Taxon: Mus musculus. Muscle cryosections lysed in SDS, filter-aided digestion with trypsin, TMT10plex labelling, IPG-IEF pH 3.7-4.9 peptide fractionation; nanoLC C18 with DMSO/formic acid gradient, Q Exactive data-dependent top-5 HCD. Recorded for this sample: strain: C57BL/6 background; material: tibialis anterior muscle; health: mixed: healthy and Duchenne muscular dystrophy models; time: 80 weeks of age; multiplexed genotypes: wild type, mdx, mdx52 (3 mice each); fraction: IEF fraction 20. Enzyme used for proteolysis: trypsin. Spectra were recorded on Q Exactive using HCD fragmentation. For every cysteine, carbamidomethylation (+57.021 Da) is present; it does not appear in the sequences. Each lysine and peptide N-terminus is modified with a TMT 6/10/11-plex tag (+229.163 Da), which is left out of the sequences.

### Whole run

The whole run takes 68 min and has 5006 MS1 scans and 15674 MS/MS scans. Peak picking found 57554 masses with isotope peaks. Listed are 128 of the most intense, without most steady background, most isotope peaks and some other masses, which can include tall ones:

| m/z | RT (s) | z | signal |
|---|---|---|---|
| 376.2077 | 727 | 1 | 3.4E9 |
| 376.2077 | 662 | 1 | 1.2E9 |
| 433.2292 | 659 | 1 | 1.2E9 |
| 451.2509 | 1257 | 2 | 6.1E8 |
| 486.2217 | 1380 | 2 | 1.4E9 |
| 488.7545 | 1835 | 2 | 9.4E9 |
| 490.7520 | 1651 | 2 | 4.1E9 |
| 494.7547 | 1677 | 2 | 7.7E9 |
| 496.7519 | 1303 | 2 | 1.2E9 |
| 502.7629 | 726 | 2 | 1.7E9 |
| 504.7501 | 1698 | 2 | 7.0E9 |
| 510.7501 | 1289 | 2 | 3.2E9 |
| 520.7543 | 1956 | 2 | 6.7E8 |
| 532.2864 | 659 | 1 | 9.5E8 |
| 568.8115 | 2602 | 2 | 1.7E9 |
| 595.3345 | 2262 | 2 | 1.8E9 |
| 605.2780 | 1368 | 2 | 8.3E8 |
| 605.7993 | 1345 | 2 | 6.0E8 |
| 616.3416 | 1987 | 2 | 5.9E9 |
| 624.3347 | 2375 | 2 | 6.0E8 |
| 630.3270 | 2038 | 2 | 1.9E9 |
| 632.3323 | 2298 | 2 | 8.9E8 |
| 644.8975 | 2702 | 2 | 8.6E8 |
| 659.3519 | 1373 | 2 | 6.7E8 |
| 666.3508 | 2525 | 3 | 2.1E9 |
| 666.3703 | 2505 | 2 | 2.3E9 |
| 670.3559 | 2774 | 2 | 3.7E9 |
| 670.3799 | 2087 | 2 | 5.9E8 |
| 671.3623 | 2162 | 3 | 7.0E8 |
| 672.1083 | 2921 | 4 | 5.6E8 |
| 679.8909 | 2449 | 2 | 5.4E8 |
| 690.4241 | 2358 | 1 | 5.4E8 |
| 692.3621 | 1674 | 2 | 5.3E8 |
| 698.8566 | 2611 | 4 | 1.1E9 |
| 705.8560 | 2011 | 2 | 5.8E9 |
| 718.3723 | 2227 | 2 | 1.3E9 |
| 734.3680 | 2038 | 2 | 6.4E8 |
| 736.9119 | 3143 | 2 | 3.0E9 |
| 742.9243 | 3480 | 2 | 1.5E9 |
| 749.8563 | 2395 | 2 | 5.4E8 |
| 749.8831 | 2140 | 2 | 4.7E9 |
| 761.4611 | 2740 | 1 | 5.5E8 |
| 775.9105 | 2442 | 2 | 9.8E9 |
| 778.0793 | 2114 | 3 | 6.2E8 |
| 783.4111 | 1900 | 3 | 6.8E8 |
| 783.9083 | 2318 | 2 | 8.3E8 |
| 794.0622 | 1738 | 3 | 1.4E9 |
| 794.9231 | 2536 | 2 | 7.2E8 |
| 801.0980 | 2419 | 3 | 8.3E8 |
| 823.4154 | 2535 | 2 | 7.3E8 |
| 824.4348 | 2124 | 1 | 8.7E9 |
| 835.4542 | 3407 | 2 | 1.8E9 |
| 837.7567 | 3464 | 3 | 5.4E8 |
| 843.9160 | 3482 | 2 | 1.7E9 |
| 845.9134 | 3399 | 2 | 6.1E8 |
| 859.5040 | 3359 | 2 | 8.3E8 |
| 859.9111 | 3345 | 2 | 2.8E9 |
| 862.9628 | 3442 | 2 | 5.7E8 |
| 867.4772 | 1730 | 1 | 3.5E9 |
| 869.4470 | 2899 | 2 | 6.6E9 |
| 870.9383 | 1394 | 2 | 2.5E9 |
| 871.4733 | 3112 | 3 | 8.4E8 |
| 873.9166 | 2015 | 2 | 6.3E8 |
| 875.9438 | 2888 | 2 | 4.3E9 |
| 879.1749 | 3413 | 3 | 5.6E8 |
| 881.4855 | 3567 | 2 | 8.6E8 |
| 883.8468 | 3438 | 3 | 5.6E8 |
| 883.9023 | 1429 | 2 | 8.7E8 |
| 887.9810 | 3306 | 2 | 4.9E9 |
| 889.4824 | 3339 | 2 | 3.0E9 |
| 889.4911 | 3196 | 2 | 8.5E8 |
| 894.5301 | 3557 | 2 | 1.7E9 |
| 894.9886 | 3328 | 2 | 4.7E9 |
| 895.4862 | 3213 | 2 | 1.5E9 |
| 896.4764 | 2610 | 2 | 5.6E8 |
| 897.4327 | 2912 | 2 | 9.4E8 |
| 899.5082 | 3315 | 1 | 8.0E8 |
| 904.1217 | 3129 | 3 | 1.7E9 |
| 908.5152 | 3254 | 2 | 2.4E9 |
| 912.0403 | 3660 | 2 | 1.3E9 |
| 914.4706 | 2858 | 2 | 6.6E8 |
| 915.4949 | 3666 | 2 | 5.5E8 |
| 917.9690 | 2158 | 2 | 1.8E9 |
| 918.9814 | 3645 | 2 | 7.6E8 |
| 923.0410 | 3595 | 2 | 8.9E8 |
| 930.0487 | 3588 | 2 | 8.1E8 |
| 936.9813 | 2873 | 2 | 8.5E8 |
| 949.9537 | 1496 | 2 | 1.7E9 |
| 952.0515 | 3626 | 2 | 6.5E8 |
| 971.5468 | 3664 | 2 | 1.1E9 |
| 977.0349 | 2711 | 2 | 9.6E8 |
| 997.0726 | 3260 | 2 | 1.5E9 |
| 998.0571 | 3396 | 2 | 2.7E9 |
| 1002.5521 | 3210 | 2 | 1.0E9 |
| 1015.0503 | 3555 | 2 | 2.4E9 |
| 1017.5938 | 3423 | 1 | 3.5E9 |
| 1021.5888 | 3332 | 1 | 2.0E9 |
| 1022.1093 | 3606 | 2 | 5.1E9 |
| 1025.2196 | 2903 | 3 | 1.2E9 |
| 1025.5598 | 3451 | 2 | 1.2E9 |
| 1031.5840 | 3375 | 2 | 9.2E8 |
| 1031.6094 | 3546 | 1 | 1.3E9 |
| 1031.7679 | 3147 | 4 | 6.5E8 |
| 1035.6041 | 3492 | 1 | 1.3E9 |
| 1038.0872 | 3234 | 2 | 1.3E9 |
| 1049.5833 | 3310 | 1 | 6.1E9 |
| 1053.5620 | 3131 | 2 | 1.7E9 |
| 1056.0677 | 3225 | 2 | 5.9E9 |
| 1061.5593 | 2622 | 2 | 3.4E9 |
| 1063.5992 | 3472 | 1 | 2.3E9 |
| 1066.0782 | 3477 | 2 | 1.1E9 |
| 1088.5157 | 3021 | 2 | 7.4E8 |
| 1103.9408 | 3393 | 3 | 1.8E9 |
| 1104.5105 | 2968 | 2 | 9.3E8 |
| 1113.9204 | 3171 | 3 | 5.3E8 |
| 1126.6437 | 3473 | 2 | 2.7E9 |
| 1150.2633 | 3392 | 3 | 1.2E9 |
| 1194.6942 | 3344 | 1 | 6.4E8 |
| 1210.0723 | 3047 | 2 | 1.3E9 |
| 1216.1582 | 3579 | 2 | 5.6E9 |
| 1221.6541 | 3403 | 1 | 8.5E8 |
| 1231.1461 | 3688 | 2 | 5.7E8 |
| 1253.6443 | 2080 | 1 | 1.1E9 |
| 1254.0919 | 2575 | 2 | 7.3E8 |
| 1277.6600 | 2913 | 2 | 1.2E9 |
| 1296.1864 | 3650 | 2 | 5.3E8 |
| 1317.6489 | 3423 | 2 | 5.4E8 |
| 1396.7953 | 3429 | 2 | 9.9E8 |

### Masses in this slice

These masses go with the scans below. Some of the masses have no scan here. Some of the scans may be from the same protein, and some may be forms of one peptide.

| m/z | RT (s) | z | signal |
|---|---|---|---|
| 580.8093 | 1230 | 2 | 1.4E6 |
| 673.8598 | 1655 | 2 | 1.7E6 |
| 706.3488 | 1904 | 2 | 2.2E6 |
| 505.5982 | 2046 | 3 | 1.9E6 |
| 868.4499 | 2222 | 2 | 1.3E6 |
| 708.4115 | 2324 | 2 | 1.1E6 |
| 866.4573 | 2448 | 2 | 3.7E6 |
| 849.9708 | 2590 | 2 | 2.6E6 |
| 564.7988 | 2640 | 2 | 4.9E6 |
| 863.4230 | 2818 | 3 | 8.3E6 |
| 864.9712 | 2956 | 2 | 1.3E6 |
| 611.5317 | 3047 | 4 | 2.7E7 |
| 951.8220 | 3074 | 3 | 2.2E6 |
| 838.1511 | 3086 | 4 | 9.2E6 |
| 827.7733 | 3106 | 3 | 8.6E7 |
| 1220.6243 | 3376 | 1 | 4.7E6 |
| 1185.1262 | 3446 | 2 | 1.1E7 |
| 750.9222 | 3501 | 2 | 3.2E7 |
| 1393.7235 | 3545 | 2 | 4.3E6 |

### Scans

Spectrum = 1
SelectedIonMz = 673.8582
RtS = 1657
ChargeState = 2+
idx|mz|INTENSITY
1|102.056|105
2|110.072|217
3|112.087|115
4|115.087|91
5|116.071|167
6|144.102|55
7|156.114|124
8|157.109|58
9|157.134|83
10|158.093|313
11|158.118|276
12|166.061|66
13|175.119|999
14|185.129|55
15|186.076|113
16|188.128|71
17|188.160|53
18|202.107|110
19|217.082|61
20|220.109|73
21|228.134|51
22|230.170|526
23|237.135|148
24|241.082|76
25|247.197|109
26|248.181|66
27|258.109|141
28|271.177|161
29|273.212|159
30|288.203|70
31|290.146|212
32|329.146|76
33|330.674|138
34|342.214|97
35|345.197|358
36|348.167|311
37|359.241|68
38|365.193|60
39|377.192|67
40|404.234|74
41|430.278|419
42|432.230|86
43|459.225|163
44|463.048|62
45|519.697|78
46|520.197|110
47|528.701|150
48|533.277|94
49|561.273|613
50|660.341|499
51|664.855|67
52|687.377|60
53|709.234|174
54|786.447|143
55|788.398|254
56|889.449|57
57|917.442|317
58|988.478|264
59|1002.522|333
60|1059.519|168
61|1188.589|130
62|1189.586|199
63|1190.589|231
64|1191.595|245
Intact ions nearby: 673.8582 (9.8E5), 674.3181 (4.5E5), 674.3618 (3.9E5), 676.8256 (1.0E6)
Assigned peaks:
| m/z | ion |
|---|---|
| 175.119 | y1 +R |
| 288.203 | y2 +L |
| 359.241 | y3 +A |
| 430.278 | y4 +A |
| 687.377 | y6 +QE |
| 786.447 | y7 +V |
| 1002.522 | y9 +SE |
| 345.197 | b1 +D |
| 432.230 | b2 +S |
| 561.273 | b3 +E |
| 660.341 | b4 +V |
| 788.398 | b5 +Q |
| 917.442 | b6 +E |
| 988.478 | b7 +A |
| 1059.519 | b8 +A |
| 157.109 | y1-H2O |
| 158.093 | y1-NH3 |
| 271.177 | y2-NH3 |
| 342.214 | y3-NH3 |
| 404.234 | a2 |
| 533.277 | a3 |
| 889.449 | a6 |
| 664.855 | precursor-H2O++ |
| 157.134 | internal-AL-CO |
| 185.129 | internal-AL |
| 217.082 | internal-SE |
| 228.134 | internal-VQ |
| 258.109 | internal-QE |
| 329.146 | internal-QEA |
| 102.056 | E immonium |
| 112.087 | R-NH3 immonium |
| 230.170 | cleaved tag |
Suggested sequence: DSEVQEAALR
ID confidence: 0.99
Alternatives: none in contention

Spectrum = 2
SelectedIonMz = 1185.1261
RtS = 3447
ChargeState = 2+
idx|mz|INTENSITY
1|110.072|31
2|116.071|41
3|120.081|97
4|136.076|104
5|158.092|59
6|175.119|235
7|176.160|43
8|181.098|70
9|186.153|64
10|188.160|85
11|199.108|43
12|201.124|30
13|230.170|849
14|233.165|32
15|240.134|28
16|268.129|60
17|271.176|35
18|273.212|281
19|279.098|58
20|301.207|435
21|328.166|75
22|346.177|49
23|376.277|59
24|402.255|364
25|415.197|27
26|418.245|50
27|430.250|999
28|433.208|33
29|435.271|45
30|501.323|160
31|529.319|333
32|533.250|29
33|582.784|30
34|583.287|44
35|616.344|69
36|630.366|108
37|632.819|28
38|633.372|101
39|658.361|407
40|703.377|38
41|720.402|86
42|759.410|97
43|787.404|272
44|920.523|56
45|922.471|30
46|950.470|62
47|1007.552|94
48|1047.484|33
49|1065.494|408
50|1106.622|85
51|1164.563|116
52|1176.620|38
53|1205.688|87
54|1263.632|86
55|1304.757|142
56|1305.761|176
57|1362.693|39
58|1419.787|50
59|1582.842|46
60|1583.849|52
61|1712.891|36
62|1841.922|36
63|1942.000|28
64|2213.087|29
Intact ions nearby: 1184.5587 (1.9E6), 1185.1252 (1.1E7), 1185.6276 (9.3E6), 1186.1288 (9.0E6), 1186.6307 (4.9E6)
Assigned peaks:
| m/z | ion |
|---|---|
| 175.119 | y1 +R |
| 435.271 | y3 +FI |
| 633.372 | y5 +PT |
| 720.402 | y6 +S |
| 920.523 | y8 +TV |
| 1007.552 | y9 +S |
| 1106.622 | y10 +V |
| 1205.688 | y11 +V |
| 1304.757 | y12 +V |
| 1419.787 | y13 +D |
| 1582.842 | y14 +Y |
| 301.207 | b1 +A |
| 430.250 | b2 +E |
| 529.319 | b3 +V |
| 658.361 | b4 +E |
| 787.404 | b5 +E |
| 950.470 | b6 +Y |
| 1065.494 | b7 +D |
| 1164.563 | b8 +V |
| 1263.632 | b9 +V |
| 1362.693 | b10 +V |
| 158.092 | y1-NH3 |
| 271.176 | y2-NH3 |
| 418.245 | y3-NH3 |
| 616.344 | y5-NH3 |
| 703.377 | y6-NH3 |
| 1047.484 | b7-H2O |
| 273.212 | a1 |
| 402.255 | a2 |
| 501.323 | a3 |
| 630.366 | a4 |
| 759.410 | a5 |
| 922.471 | a6 |
| 1176.620 | precursor-NH3++ |
| 181.098 | internal-PT-H2O |
| 199.108 | internal-PT |
| 201.124 | internal-TV |
| 279.098 | internal-YD |
| 328.166 | internal-PTF-H2O |
| 346.177 | internal-PTF |
| 433.208 | internal-SPTF |
| 120.081 | F immonium |
| 136.076 | Y immonium |
| 230.170 | cleaved tag |
| 1305.761 | y12 M+1 |
| 1583.849 | y14 M+1 |
Suggested sequence: AEVEEYDVVVSTVSPTFIR
ID confidence: 0.99
Alternatives: none in contention

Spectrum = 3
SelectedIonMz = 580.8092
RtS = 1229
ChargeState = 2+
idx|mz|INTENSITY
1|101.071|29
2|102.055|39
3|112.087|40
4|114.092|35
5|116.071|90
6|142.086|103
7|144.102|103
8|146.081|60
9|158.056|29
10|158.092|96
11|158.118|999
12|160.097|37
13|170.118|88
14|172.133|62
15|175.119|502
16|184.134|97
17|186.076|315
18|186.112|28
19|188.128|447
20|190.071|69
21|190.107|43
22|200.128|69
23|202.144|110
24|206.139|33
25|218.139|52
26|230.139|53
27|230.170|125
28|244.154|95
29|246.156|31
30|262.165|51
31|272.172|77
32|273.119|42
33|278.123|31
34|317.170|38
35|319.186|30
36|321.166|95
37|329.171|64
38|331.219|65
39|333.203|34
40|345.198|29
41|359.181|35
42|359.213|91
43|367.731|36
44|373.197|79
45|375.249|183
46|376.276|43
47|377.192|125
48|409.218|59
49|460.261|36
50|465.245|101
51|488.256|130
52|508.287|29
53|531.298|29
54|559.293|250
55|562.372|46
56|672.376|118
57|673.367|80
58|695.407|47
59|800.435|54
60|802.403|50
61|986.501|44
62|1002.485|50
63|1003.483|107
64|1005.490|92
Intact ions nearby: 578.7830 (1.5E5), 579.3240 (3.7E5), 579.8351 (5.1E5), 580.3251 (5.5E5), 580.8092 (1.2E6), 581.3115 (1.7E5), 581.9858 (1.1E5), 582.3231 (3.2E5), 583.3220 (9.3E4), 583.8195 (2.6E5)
Assigned peaks:
| m/z | ion |
|---|---|
| 175.119 | y1 +R |
| 673.367 | y6 |
| 802.403 | y7 +E |
| 359.213 | b1 +E |
| 488.256 | b2 +E |
| 559.293 | b3 +A |
| 672.376 | b4 +L |
| 800.435 | b5 +Q |
| 986.501 | b7 +AD |
| 158.092 | y1-NH3 |
| 273.119 | y2-NH3 |
| 331.219 | a1 |
| 460.261 | a2 |
| 531.298 | a3 |
| 101.071 | Q immonium |
| 102.055 | E immonium |
| 112.087 | R-NH3 immonium |
| 230.170 | cleaved tag |
Suggested sequence: EEALQADR
ID confidence: 0.99
Alternatives: none in contention

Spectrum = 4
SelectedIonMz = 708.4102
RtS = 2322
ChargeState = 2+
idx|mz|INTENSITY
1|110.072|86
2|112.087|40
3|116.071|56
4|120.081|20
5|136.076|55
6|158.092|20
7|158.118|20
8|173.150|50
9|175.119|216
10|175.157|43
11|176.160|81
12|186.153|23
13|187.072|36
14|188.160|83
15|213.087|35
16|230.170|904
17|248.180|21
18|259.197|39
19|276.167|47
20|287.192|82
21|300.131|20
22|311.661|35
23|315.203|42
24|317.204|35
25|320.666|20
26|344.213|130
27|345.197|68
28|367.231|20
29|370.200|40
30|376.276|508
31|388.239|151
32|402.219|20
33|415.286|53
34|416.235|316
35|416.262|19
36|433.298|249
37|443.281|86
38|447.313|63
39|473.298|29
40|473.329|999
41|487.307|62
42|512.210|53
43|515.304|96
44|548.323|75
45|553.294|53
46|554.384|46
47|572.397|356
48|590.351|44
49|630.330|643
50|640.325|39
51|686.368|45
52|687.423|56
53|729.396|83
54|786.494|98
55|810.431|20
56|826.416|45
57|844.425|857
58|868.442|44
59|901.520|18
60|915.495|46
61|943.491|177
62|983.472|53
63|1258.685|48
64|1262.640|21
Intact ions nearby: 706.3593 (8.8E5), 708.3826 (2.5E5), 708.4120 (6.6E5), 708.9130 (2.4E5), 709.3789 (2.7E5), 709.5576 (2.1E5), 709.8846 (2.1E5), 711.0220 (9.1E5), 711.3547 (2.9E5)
Assigned peaks:
| m/z | ion |
|---|---|
| 376.276 | y1 +K |
| 473.329 | y2 +P |
| 572.397 | y3 +V |
| 687.423 | y4 +D |
| 344.213 | y4++ |
| 786.494 | y5 +V |
| 901.520 | y6 +D |
| 287.192 | b1 +G |
| 416.235 | b2 +E |
| 515.304 | b3 +V |
| 630.330 | b4 +D |
| 729.396 | b5 +V |
| 844.425 | b6 +D |
| 943.491 | b7 +V |
| 554.384 | y3-H2O |
| 826.416 | b6-H2O |
| 259.197 | a1 |
| 388.239 | a2 |
| 487.307 | a3 |
| 915.495 | a7 |
| 230.170 | cleaved tag |
Suggested sequence: GEVDVDVPK
ID confidence: 0.99
Alternatives: none in contention

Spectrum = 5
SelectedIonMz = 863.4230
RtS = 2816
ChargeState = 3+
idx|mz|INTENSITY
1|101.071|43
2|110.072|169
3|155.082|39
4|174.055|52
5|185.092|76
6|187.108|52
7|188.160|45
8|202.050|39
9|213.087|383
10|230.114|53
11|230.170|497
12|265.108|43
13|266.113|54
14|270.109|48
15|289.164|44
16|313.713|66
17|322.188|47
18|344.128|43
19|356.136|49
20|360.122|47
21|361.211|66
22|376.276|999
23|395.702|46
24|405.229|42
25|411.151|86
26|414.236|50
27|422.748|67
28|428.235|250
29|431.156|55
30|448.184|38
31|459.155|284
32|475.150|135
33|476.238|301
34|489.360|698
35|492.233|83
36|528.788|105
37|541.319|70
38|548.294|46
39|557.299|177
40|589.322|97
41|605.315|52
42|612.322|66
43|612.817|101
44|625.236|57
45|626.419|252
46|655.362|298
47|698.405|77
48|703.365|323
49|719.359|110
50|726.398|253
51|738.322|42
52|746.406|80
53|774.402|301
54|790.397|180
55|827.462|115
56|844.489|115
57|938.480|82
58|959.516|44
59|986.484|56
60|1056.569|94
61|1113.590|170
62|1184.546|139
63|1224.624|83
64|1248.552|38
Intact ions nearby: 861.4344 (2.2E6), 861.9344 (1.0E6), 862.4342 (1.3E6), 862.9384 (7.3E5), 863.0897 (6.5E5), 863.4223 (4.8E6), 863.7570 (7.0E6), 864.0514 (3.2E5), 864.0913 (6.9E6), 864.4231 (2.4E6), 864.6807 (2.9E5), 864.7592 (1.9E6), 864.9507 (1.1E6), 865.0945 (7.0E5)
Assigned peaks:
| m/z | ion |
|---|---|
| 376.276 | y1 +K |
| 489.360 | y2 +L |
| 626.419 | y3 +H |
| 313.713 | y3++ |
| 844.489 | y4 +W[Dioxidation] |
| 422.748 | y4++ |
| 959.516 | y5 +D |
| 1056.569 | y6 +P |
| 528.788 | y6++ |
| 1113.590 | y7 +G |
| 557.299 | y7++ |
| 361.211 | b1 +M |
| 476.238 | b2 +D |
| 589.322 | b3 +I |
| 703.365 | b4 +N |
| 774.402 | b5 +A |
| 986.484 | b7 +PD |
| 1248.552 | b9 +M[Oxidation]D |
| 827.462 | y4-NH3 |
| 414.236 | y4-NH3++ |
| 548.294 | y7-H2O++ |
| 1224.624 | y8-NH3 |
| 612.322 | y8-H2O++ |
| 612.817 | y8-NH3++ |
| 1184.546 | b9-CH4SO |
| 746.406 | a5 |
| 155.082 | internal-GP |
| 185.092 | internal-PD-CO |
| 213.087 | internal-PD |
| 270.109 | internal-GPD |
| 356.136 | internal-W[Dioxidation]H |
| 360.122 | internal-PDM[Oxidation] |
| 431.156 | internal-PDW[Dioxidation] |
| 475.150 | internal-PDM[Oxidation]D |
| 101.071 | Q immonium |
| 110.072 | H immonium |
| 230.170 | cleaved tag |
Suggested sequence: MDINAPDM[Oxidation]DVQGPDW[Dioxidation]HLK
ID confidence: 0.90
Alternatives: none in contention

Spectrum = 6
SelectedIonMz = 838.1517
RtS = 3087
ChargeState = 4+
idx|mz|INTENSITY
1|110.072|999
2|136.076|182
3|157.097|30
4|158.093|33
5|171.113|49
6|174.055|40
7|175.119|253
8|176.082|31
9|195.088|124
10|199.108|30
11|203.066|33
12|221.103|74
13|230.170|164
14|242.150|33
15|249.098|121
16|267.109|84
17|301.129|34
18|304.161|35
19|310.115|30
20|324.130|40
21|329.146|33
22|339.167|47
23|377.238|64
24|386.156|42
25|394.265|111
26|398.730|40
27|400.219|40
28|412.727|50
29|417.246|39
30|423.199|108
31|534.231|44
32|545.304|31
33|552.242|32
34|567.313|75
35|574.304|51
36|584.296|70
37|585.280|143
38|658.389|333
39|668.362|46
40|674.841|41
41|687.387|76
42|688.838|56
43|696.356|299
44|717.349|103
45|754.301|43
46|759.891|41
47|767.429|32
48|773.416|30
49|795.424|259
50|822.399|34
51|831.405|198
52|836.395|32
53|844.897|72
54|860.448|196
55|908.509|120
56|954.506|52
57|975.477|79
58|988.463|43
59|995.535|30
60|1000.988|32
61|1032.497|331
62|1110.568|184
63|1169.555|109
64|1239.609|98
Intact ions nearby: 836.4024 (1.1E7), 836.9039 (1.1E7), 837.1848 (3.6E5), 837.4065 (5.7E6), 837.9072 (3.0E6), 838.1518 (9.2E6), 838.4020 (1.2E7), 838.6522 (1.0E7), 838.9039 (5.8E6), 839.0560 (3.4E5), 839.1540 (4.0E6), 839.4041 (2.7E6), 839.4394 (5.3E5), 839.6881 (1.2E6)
Assigned peaks:
| m/z | ion |
|---|---|
| 175.119 | y1 +R |
| 304.161 | y2 +E |
| 417.246 | y3 +L |
| 545.304 | y4 +Q |
| 658.389 | y5 +L |
| 773.416 | y6 +D |
| 860.448 | y7 +S |
| 975.477 | y8 +D |
| 1032.497 | y9 +G |
| 1169.555 | y10 +H |
| 585.280 | y10++ |
| 844.897 | y15++ |
| 377.238 | b1 +F |
| 567.313 | b2 +W[Trp->Kynurenin] |
| 696.356 | b3 +E |
| 795.424 | b4 +V |
| 908.509 | b5 +I |
| 995.535 | b6 +S |
| 1110.568 | b7 +D |
| 1239.609 | b8 +E |
| 688.838 | b9++ +H |
| 717.349 | b10++ +G |
| 831.405 | b12++ +ID |
| 158.093 | y1-NH3 |
| 400.219 | y3-NH3 |
| 822.399 | b12-H2O++ |
| 668.362 | a3 |
| 767.429 | a4 |
| 171.113 | internal-GI |
| 195.088 | internal-HG |
| 199.108 | internal-PT |
| 203.066 | internal-SD |
| 242.150 | internal-LQ |
| 249.098 | internal-EH-H2O |
| 267.109 | internal-EH |
| 301.129 | internal-YH |
| 310.115 | internal-HGD |
| 324.130 | internal-EHG |
| 423.199 | internal-HGID |
| 110.072 | H immonium |
| 136.076 | Y immonium |
| 230.170 | cleaved tag |
Suggested sequence: FW[Trp->Kynurenin]EVISDEHGIDPTGTYHGDSDLQLER
ID confidence: 0.90
Alternatives: none in contention

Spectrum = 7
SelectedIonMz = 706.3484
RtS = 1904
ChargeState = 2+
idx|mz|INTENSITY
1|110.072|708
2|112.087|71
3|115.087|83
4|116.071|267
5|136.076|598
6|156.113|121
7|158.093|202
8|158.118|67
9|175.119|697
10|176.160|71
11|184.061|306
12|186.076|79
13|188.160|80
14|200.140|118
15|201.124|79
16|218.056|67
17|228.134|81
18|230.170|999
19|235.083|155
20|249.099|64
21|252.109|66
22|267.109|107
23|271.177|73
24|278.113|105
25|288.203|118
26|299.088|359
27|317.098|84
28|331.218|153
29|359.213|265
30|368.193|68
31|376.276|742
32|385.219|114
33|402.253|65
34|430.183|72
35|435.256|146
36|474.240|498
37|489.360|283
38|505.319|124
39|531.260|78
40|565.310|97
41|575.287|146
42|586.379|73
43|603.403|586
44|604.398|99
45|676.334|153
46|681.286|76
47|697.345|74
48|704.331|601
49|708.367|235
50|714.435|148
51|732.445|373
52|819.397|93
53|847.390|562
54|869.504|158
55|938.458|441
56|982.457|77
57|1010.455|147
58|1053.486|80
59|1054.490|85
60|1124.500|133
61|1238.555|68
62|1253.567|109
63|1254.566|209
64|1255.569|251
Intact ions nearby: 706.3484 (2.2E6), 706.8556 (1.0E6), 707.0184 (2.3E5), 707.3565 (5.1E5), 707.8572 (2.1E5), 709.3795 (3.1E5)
Assigned peaks:
| m/z | ion |
|---|---|
| 175.119 | y1 +R |
| 288.203 | y2 +L |
| 565.310 | y4 +YN |
| 708.367 | y5 +E[Methyl] |
| 938.458 | y7 +TE |
| 1053.486 | y8 +D |
| 359.213 | b1 +E |
| 474.240 | b2 +D |
| 575.287 | b3 +T |
| 704.331 | b4 +E |
| 847.390 | b5 +E[Methyl] |
| 1010.455 | b6 +Y |
| 1124.500 | b7 +N |
| 158.093 | y1-NH3 |
| 271.177 | y2-NH3 |
| 385.219 | y3-NH3 |
| 819.397 | y6-H2O |
| 331.218 | a1 |
| 676.334 | a4 |
| 982.457 | a6 |
| 697.345 | precursor-H2O++ |
| 112.087 | R-NH3 immonium |
| 136.076 | Y immonium |
| 230.170 | cleaved tag |
| 1054.490 | y8 M+1 |
Suggested sequence: EDTEE[Methyl]YNLR
ID confidence: 0.90
Alternatives: none in contention

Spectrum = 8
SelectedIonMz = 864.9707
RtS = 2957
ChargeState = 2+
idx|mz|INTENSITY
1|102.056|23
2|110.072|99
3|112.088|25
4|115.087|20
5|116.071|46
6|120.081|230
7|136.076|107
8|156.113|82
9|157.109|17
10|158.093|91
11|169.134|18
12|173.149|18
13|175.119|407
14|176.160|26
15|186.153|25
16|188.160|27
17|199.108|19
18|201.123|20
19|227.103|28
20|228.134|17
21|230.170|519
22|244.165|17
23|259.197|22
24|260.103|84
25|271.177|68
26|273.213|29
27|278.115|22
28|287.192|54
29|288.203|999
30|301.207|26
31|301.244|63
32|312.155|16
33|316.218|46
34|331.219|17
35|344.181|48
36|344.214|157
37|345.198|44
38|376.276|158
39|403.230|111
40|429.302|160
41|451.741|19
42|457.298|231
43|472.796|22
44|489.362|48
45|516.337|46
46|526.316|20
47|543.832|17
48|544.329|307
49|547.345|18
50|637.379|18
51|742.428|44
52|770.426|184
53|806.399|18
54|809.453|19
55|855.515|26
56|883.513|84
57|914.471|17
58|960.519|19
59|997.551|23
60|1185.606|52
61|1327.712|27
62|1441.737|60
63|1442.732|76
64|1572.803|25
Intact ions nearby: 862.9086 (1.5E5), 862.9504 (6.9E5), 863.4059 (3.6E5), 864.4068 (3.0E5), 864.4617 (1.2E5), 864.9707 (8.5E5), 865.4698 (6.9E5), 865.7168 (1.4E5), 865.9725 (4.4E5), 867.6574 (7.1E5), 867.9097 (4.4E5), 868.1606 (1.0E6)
Assigned peaks:
| m/z | ion |
|---|---|
| 175.119 | y1 +R |
| 288.203 | y2 +I |
| 403.230 | y3 +D |
| 1185.606 | y10 |
| 287.192 | b1 +G |
| 344.214 | b2 +G |
| 457.298 | b3 +L |
| 544.329 | b4 +S |
| 770.426 | b6 +PE |
| 883.513 | b7 +I |
| 997.551 | b8 +N |
| 1441.737 | b12 |
| 157.109 | y1-H2O |
| 158.093 | y1-NH3 |
| 271.177 | y2-NH3 |
| 526.316 | b4-H2O |
| 259.197 | a1 |
| 316.218 | a2 |
| 429.302 | a3 |
| 516.337 | a4 |
| 742.428 | a6 |
| 855.515 | a7 |
| 199.108 | internal-PE-CO |
| 201.123 | internal-LS |
| 227.103 | internal-PE |
| 228.134 | internal-IN |
| 102.056 | E immonium |
| 112.088 | R-NH3 immonium |
| 230.170 | cleaved tag |
| 1442.732 | b12 M+1 |
Suggested sequence: GGLSPEINTLDDIR
ID confidence: 0.99
Alternatives: none in contention

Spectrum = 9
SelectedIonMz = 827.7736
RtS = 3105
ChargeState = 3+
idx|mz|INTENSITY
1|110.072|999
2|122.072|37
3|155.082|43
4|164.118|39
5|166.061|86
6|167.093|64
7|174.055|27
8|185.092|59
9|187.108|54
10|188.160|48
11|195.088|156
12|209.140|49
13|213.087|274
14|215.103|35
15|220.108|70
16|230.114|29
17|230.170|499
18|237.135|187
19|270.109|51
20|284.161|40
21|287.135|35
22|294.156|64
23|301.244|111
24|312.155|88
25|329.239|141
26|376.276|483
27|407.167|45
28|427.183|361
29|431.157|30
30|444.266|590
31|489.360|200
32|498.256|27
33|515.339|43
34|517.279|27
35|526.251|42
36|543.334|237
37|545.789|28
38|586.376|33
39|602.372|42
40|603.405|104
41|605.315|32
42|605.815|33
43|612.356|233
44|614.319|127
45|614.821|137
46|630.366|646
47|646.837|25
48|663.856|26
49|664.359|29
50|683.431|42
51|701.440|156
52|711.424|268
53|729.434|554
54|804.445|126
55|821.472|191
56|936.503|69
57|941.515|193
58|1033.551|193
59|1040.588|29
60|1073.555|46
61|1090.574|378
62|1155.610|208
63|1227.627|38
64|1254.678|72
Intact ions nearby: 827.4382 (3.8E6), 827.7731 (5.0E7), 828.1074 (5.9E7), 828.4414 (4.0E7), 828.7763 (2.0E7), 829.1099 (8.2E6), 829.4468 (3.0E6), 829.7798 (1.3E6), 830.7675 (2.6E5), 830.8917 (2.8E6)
Assigned peaks:
| m/z | ion |
|---|---|
| 376.276 | y1 +K |
| 489.360 | y2 +L |
| 603.405 | y3 +N |
| 821.472 | y4 +W[Dioxidation] |
| 936.503 | y5 +D |
| 1033.551 | y6 +P |
| 517.279 | y6++ |
| 1090.574 | y7 +G |
| 545.789 | y7++ |
| 1227.627 | y8 +H |
| 614.319 | y8++ |
| 663.856 | y9++ +V |
| 329.239 | b1 +V |
| 444.266 | b2 +D |
| 543.334 | b3 +V |
| 630.366 | b4 +S |
| 729.434 | b5 +V |
| 941.515 | b7 +PD |
| 1040.588 | b8 +V |
| 1155.610 | b9 +D |
| 1254.678 | b10 +V |
| 586.376 | y3-NH3 |
| 804.445 | y4-NH3 |
| 1073.555 | y7-NH3 |
| 605.315 | y8-H2O++ |
| 612.356 | b4-H2O |
| 711.424 | b5-H2O |
| 301.244 | a1 |
| 515.339 | a3 |
| 602.372 | a4 |
| 701.440 | a5 |
| 155.082 | internal-GP |
| 167.093 | internal-HG-CO |
| 185.092 | internal-PD-CO |
| 187.108 | internal-VS |
| 195.088 | internal-HG |
| 209.140 | internal-VH-CO |
| 213.087 | internal-PD |
| 215.103 | internal-DV |
| 237.135 | internal-VH |
| 270.109 | internal-GPD |
| 284.161 | internal-SVP |
| 294.156 | internal-VHG |
| 312.155 | internal-VPD |
| 407.167 | internal-HGPD |
| 427.183 | internal-PDVD |
| 431.157 | internal-PDW[Dioxidation] |
| 526.251 | internal-PDVDV |
| 110.072 | H immonium |
| 230.170 | cleaved tag |
| 605.815 | y8-H2O++ M+1 |
| 614.821 | y8++ M+1 |
| 664.359 | y9++ M+1 |
Suggested sequence: VDVSVPDVDVHGPDW[Dioxidation]NLK
ID confidence: 0.90
Alternatives: none in contention

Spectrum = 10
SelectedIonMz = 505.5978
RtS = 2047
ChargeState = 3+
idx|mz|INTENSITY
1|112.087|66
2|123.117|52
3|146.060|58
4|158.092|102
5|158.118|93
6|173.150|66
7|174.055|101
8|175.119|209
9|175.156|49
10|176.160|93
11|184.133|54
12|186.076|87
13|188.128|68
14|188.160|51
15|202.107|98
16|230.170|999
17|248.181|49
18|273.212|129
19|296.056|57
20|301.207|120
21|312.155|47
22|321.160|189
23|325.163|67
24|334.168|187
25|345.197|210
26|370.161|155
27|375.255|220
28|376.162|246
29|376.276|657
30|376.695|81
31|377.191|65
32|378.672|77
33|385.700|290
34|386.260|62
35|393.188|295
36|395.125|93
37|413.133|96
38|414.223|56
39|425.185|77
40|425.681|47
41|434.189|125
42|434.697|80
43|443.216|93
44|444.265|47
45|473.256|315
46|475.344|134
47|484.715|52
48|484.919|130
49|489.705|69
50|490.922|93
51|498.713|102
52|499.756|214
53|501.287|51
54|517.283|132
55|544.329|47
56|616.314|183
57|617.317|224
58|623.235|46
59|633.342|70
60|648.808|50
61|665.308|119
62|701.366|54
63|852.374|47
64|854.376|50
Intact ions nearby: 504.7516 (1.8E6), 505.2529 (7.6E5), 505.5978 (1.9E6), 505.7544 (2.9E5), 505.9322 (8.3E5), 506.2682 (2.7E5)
Assigned peaks:
| m/z | ion |
|---|---|
| 376.276 | y1 +K |
| 475.344 | y2 +V |
| 385.700 | y4++ +QE[Cation:Ca] |
| 443.216 | y5++ +D |
| 499.756 | y6++ +L |
| 301.207 | b1 +A |
| 517.283 | b3 +TD |
| 376.695 | y4-H2O++ |
| 377.191 | y4-NH3++ |
| 434.697 | y5-NH3++ |
| 273.212 | a1 |
| 395.125 | internal-QE[Cation:Ca]V |
| 230.170 | cleaved tag |
Suggested sequence: ATDLDQEVK with a calcium ion in place of two protons (+37.947 Da) (unlocalised)
ID confidence: 0.90
Alternatives: none in contention

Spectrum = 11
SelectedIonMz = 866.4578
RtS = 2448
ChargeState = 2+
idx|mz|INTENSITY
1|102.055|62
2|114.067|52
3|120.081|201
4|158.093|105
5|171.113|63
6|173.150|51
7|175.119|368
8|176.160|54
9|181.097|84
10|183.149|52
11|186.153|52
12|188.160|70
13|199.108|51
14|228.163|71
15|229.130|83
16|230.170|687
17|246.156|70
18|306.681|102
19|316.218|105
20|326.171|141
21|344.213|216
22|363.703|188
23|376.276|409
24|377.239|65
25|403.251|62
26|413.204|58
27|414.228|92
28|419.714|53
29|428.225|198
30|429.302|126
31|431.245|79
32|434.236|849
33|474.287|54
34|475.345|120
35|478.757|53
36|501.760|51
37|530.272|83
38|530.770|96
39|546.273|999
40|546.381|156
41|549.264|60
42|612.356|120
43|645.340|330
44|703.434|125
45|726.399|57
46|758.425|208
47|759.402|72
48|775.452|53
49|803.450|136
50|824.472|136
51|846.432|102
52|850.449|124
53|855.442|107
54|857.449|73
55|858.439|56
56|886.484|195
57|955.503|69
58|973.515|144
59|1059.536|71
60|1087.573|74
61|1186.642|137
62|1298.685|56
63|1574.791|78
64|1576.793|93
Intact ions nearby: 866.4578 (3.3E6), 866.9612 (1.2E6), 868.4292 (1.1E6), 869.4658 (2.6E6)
Assigned peaks:
| m/z | ion |
|---|---|
| 175.119 | y1 +R |
| 246.156 | y2 +A |
| 434.236 | y4 +ST |
| 549.264 | y5 +D |
| 759.402 | y7 +PL |
| 846.432 | y8 +S |
| 1087.573 | y10 +LQ |
| 1186.642 | y11 +V |
| 344.213 | b1 +N |
| 431.245 | b2 +S |
| 546.273 | b3 +D |
| 645.340 | b4 +V |
| 758.425 | b5 +L |
| 886.484 | b6 +Q |
| 973.515 | b7 +S |
| 1298.685 | b10 +PLD |
| 158.093 | y1-NH3 |
| 229.130 | y2-NH3 |
| 955.503 | b7-H2O |
| 316.218 | a1 |
| 403.251 | a2 |
| 857.449 | precursor-H2O++ |
| 326.171 | internal-PLD |
| 413.204 | internal-SPLD |
| 230.170 | cleaved tag |
Suggested sequence: NSDVLQSPLDSTAR
ID confidence: 0.99
Alternatives: none in contention

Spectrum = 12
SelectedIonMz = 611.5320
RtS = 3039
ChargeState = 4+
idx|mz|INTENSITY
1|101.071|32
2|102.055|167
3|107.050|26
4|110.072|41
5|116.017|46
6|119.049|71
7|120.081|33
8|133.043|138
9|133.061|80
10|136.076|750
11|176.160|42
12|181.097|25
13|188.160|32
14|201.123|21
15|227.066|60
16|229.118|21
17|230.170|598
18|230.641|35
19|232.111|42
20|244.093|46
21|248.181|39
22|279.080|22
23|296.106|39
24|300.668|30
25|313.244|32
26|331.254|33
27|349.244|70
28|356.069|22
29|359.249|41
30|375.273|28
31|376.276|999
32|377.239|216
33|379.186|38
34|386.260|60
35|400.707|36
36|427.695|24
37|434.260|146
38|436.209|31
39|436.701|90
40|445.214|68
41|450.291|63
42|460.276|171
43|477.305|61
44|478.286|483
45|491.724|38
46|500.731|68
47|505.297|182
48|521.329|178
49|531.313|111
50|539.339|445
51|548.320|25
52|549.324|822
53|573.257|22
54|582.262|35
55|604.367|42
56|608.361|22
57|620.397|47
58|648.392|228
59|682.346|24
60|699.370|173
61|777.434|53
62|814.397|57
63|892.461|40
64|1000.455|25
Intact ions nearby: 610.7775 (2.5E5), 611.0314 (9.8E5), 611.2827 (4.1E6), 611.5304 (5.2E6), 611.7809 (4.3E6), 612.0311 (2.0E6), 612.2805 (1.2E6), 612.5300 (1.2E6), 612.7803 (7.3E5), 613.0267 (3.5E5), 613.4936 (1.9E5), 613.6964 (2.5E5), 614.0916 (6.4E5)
Assigned peaks:
| m/z | ion |
|---|---|
| 376.276 | y1 +K |
| 539.339 | y2 +Y |
| 699.370 | y3 +C |
| 377.239 | b1 +F |
| 478.286 | b2 +T |
| 549.324 | b3 +A |
| 648.392 | b4 +V |
| 777.434 | b5 +E |
| 892.461 | b6 +D |
| 359.249 | y1-NH3 |
| 682.346 | y3-NH3 |
| 460.276 | b2-H2O |
| 531.313 | b3-H2O |
| 349.244 | a1 |
| 450.291 | a2 |
| 521.329 | a3 |
| 620.397 | a4 |
| 201.123 | internal-VE-CO |
| 229.118 | internal-VE |
| 244.093 | internal-DQ |
| 101.071 | Q immonium |
| 102.055 | E immonium |
| 120.081 | F immonium |
| 133.043 | C(cam) immonium |
| 136.076 | Y immonium |
| 230.170 | cleaved tag |
Suggested sequence: FTAVEDQYYCVDCYK + an aluminium ion in place of three protons (+23.958 Da) (site open)
ID confidence: 0.90
Alternatives: none in contention

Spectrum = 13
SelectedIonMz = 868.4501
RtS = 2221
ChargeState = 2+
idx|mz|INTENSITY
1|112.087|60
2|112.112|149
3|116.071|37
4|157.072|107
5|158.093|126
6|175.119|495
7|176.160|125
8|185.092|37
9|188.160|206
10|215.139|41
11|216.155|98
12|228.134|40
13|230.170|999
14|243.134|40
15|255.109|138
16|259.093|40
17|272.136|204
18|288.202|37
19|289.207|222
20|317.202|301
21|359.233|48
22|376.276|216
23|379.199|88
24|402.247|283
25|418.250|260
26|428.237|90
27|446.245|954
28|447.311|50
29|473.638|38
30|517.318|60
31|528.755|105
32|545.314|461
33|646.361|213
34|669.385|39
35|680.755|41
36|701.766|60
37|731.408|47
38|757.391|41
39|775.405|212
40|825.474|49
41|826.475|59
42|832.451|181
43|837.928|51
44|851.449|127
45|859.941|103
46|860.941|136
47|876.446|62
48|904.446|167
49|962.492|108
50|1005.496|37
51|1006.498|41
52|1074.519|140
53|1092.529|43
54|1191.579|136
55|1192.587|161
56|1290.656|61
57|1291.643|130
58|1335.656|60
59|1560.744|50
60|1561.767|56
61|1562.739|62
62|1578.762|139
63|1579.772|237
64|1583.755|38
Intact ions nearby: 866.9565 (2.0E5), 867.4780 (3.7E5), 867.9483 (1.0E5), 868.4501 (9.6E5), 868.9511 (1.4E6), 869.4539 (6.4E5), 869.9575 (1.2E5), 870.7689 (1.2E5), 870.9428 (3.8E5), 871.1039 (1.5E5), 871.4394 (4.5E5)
Assigned peaks:
| m/z | ion |
|---|---|
| 175.119 | y1 +R |
| 402.247 | y3 +IN |
| 731.408 | y6 +SLE |
| 832.451 | y7 +T |
| 1191.579 | y10 +TEE |
| 1290.656 | y11 +V |
| 317.202 | b1 +S |
| 446.245 | b2 +E |
| 545.314 | b3 +V |
| 646.361 | b4 +T |
| 775.405 | b5 +E |
| 904.446 | b6 +E |
| 1005.496 | b7 +T |
| 1092.529 | b8 +S |
| 1561.767 | b12 |
| 158.093 | y1-NH3 |
| 272.136 | y2-NH3 |
| 428.237 | b2-H2O |
| 757.391 | b5-H2O |
| 1074.519 | b8-H2O |
| 289.207 | a1 |
| 418.250 | a2 |
| 517.318 | a3 |
| 876.446 | a6 |
| 859.941 | precursor-NH3++ |
| 215.139 | internal-LE-CO |
| 228.134 | internal-IN |
| 243.134 | internal-LE |
| 259.093 | internal-EE |
| 112.087 | R-NH3 immonium |
| 230.170 | cleaved tag |
| 1006.498 | b7 M+1 |
| 1192.587 | y10 M+1 |
Suggested sequence: SEVTEETSLEINR
ID confidence: 0.99
Alternatives: none in contention

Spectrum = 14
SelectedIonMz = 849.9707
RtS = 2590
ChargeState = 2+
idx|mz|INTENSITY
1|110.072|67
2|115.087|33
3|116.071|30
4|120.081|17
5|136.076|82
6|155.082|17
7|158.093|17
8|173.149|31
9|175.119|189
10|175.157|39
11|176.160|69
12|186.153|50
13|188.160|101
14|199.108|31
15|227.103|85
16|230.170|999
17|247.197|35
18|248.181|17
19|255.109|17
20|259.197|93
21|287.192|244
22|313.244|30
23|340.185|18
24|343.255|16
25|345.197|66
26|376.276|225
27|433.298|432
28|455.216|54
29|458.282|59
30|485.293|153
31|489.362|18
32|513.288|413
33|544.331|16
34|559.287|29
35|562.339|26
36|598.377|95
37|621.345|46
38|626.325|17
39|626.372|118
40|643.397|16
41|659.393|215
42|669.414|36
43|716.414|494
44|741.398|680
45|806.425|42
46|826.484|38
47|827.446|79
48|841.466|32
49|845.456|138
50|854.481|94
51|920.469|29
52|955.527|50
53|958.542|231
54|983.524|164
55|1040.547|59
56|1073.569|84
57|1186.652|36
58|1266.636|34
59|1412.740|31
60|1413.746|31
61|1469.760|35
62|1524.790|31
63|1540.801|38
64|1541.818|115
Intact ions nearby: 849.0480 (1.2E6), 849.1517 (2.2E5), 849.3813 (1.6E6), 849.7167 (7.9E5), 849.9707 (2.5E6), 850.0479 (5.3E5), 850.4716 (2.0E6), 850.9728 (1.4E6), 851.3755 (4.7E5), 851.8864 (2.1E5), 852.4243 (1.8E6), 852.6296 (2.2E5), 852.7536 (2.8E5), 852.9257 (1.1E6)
Assigned peaks:
| m/z | ion |
|---|---|
| 376.276 | y1 +K |
| 433.298 | y2 +G |
| 562.339 | y3 +E |
| 659.393 | y4 +P |
| 716.414 | y5 +G |
| 845.456 | y6 +E |
| 958.542 | y7 +I |
| 1073.569 | y8 +D |
| 1186.652 | y9 +I |
| 1412.740 | y11 +PE |
| 287.192 | b1 +G |
| 513.288 | b3 +PE |
| 626.372 | b4 +I |
| 741.398 | b5 +D |
| 854.481 | b6 +I |
| 983.524 | b7 +E |
| 1040.547 | b8 +G |
| 1266.636 | b10 +PE |
| 544.331 | y3-H2O |
| 827.446 | y6-H2O |
| 259.197 | a1 |
| 485.293 | a3 |
| 598.377 | a4 |
| 826.484 | a6 |
| 955.527 | a7 |
| 155.082 | internal-GP |
| 199.108 | internal-PE-CO |
| 227.103 | internal-PE |
| 340.185 | internal-PEI |
| 455.216 | internal-PEID |
| 230.170 | cleaved tag |
| 1413.746 | y11 M+1 |
Suggested sequence: GPEIDIEGPEGK
ID confidence: 0.99
Alternatives: none in contention

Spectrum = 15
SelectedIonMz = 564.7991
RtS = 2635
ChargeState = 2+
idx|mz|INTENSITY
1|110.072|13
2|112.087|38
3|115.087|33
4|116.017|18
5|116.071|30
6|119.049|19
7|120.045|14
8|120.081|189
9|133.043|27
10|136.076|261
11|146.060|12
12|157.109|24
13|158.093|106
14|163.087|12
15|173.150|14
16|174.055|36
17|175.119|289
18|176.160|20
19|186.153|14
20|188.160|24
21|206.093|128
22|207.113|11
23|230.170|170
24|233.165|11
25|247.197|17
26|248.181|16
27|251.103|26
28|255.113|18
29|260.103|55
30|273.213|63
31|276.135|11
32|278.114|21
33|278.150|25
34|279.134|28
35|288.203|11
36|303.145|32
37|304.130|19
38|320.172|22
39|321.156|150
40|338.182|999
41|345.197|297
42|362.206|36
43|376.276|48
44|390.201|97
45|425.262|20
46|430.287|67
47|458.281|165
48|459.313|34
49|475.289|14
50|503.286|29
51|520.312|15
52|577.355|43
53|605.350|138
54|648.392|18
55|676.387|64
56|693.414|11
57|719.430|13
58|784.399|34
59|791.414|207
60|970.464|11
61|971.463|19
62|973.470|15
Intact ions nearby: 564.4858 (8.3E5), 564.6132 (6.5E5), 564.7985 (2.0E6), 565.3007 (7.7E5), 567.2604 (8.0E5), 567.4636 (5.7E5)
Assigned peaks:
| m/z | ion |
|---|---|
| 175.119 | y1 +R |
| 338.182 | y2 +Y |
| 784.399 | y6 |
| 345.197 | b1 +D |
| 458.281 | b2 +L |
| 605.350 | b3 +F |
| 676.387 | b4 +A |
| 791.414 | b5 +D |
| 157.109 | y1-H2O |
| 158.093 | y1-NH3 |
| 320.172 | y2-H2O |
| 321.156 | y2-NH3 |
| 430.287 | a2 |
| 577.355 | a3 |
| 648.392 | a4 |
| 112.087 | R-NH3 immonium |
| 120.081 | F immonium |
| 136.076 | Y immonium |
| 230.170 | cleaved tag |
Suggested sequence: DLFADYR
ID confidence: 0.99
Alternatives: none in contention

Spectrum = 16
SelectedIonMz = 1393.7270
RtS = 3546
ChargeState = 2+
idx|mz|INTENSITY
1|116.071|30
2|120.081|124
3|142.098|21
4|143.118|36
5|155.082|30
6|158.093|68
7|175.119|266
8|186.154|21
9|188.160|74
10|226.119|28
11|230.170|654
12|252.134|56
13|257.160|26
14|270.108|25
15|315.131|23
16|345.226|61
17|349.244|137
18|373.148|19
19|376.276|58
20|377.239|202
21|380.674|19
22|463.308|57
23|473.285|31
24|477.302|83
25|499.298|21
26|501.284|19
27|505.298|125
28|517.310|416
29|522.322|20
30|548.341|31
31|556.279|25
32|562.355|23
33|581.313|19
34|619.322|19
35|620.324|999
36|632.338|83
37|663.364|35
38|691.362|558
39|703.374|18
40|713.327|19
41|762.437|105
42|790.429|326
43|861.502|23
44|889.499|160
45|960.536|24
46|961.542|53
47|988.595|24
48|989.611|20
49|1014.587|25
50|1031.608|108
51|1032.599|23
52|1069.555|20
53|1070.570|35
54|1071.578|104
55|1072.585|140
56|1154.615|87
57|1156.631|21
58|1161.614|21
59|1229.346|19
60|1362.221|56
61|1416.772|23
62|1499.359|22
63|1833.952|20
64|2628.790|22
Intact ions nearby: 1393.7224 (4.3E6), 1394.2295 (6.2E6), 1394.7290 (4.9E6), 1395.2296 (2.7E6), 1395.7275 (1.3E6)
Assigned peaks:
| m/z | ion |
|---|---|
| 175.119 | y1 +R |
| 345.226 | y3 +AV |
| 517.310 | y5 +AT |
| 632.338 | y6 +D |
| 703.374 | y7 +A |
| 1071.578 | y11 |
| 377.239 | b1 +F |
| 505.298 | b2 +Q |
| 620.324 | b3 +D |
| 691.362 | b4 +A |
| 790.429 | b5 +V |
| 889.499 | b6 +V |
| 960.536 | b7 +A |
| 1161.614 | b9 +NS |
| 158.093 | y1-NH3 |
| 257.160 | y2-NH3 |
| 499.298 | y5-H2O |
| 1154.615 | y12-CH4SO |
| 1833.952 | y18-CH4SO |
| 349.244 | a1 |
| 477.302 | a2 |
| 663.364 | a4 |
| 762.437 | a5 |
| 861.502 | a6 |
| 315.131 | internal-QDA |
| 120.081 | F immonium |
| 230.170 | cleaved tag |
Suggested sequence: FQDAVVANSFFIM[Oxidation]PATVADATAVR
ID confidence: 0.99
Alternatives: none in contention

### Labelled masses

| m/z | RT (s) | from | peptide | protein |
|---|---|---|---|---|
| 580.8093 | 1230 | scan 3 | EEALQADR | Ubr4 |
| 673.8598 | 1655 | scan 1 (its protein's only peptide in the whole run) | DSEVQEAALR | Tmf1 (rests on one peptide) |
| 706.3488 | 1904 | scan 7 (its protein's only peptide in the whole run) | EDTEE[Methyl]YNLR | Heterogeneous nuclear ribonucleoprotein A3 (B2RXM2) (rests on one peptide) |
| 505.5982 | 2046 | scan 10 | ATDLDQEVK with a calcium ion in place of two protons (+37.947 Da) (unlocalised) | Cand2 |
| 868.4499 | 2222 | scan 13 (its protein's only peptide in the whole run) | SEVTEETSLEINR | Ifi205a (rests on one peptide) |
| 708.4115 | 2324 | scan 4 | GEVDVDVPK | Ahnak |
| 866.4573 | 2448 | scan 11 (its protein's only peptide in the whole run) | NSDVLQSPLDSTAR | Colgalt1 (rests on one peptide) |
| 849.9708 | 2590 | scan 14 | GPEIDIEGPEGK | Ahnak |
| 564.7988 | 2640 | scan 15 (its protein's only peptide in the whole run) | DLFADYR | Slfn5 (rests on one peptide) |
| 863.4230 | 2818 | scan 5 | MDINAPDM[Oxidation]DVQGPDW[Dioxidation]HLK | Ahnak |
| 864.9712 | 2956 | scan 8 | GGLSPEINTLDDIR | Ppp3ca |
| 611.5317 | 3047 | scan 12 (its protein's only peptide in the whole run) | FTAVEDQYYCVDCYK and an aluminium ion in place of three protons (+23.958 Da), position not fixed by the fragments | Fhl1 (rests on one peptide) |
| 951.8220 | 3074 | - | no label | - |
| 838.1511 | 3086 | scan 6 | FW[Trp->Kynurenin]EVISDEHGIDPTGTYHGDSDLQLER | Tubb4b (or a close relative) |
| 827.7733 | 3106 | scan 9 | VDVSVPDVDVHGPDW[Dioxidation]NLK | Ahnak |
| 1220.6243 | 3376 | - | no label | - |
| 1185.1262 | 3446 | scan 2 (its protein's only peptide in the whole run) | AEVEEYDVVVSTVSPTFIR | Dhrs7c (rests on one peptide) |
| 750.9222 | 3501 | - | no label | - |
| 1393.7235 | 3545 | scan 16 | FQDAVVANSFFIM[Oxidation]PATVADATAVR | Ubr4 |

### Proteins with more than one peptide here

- Scans 3 and 16: 2 peptides of E3 ubiquitin-protein ligase UBR4 (Ubr4, A2AN08). These scans cover residues 273-296 and 2390-2397 of its 5180 residues.
- Scans 4, 5, 9 and 14: 4 peptides of AHNAK nucleoprotein (Ahnak, E9Q616). These scans cover residues 979-996, 1359-1376, 2386-2394 and 4268-4279 of its 5656 residues.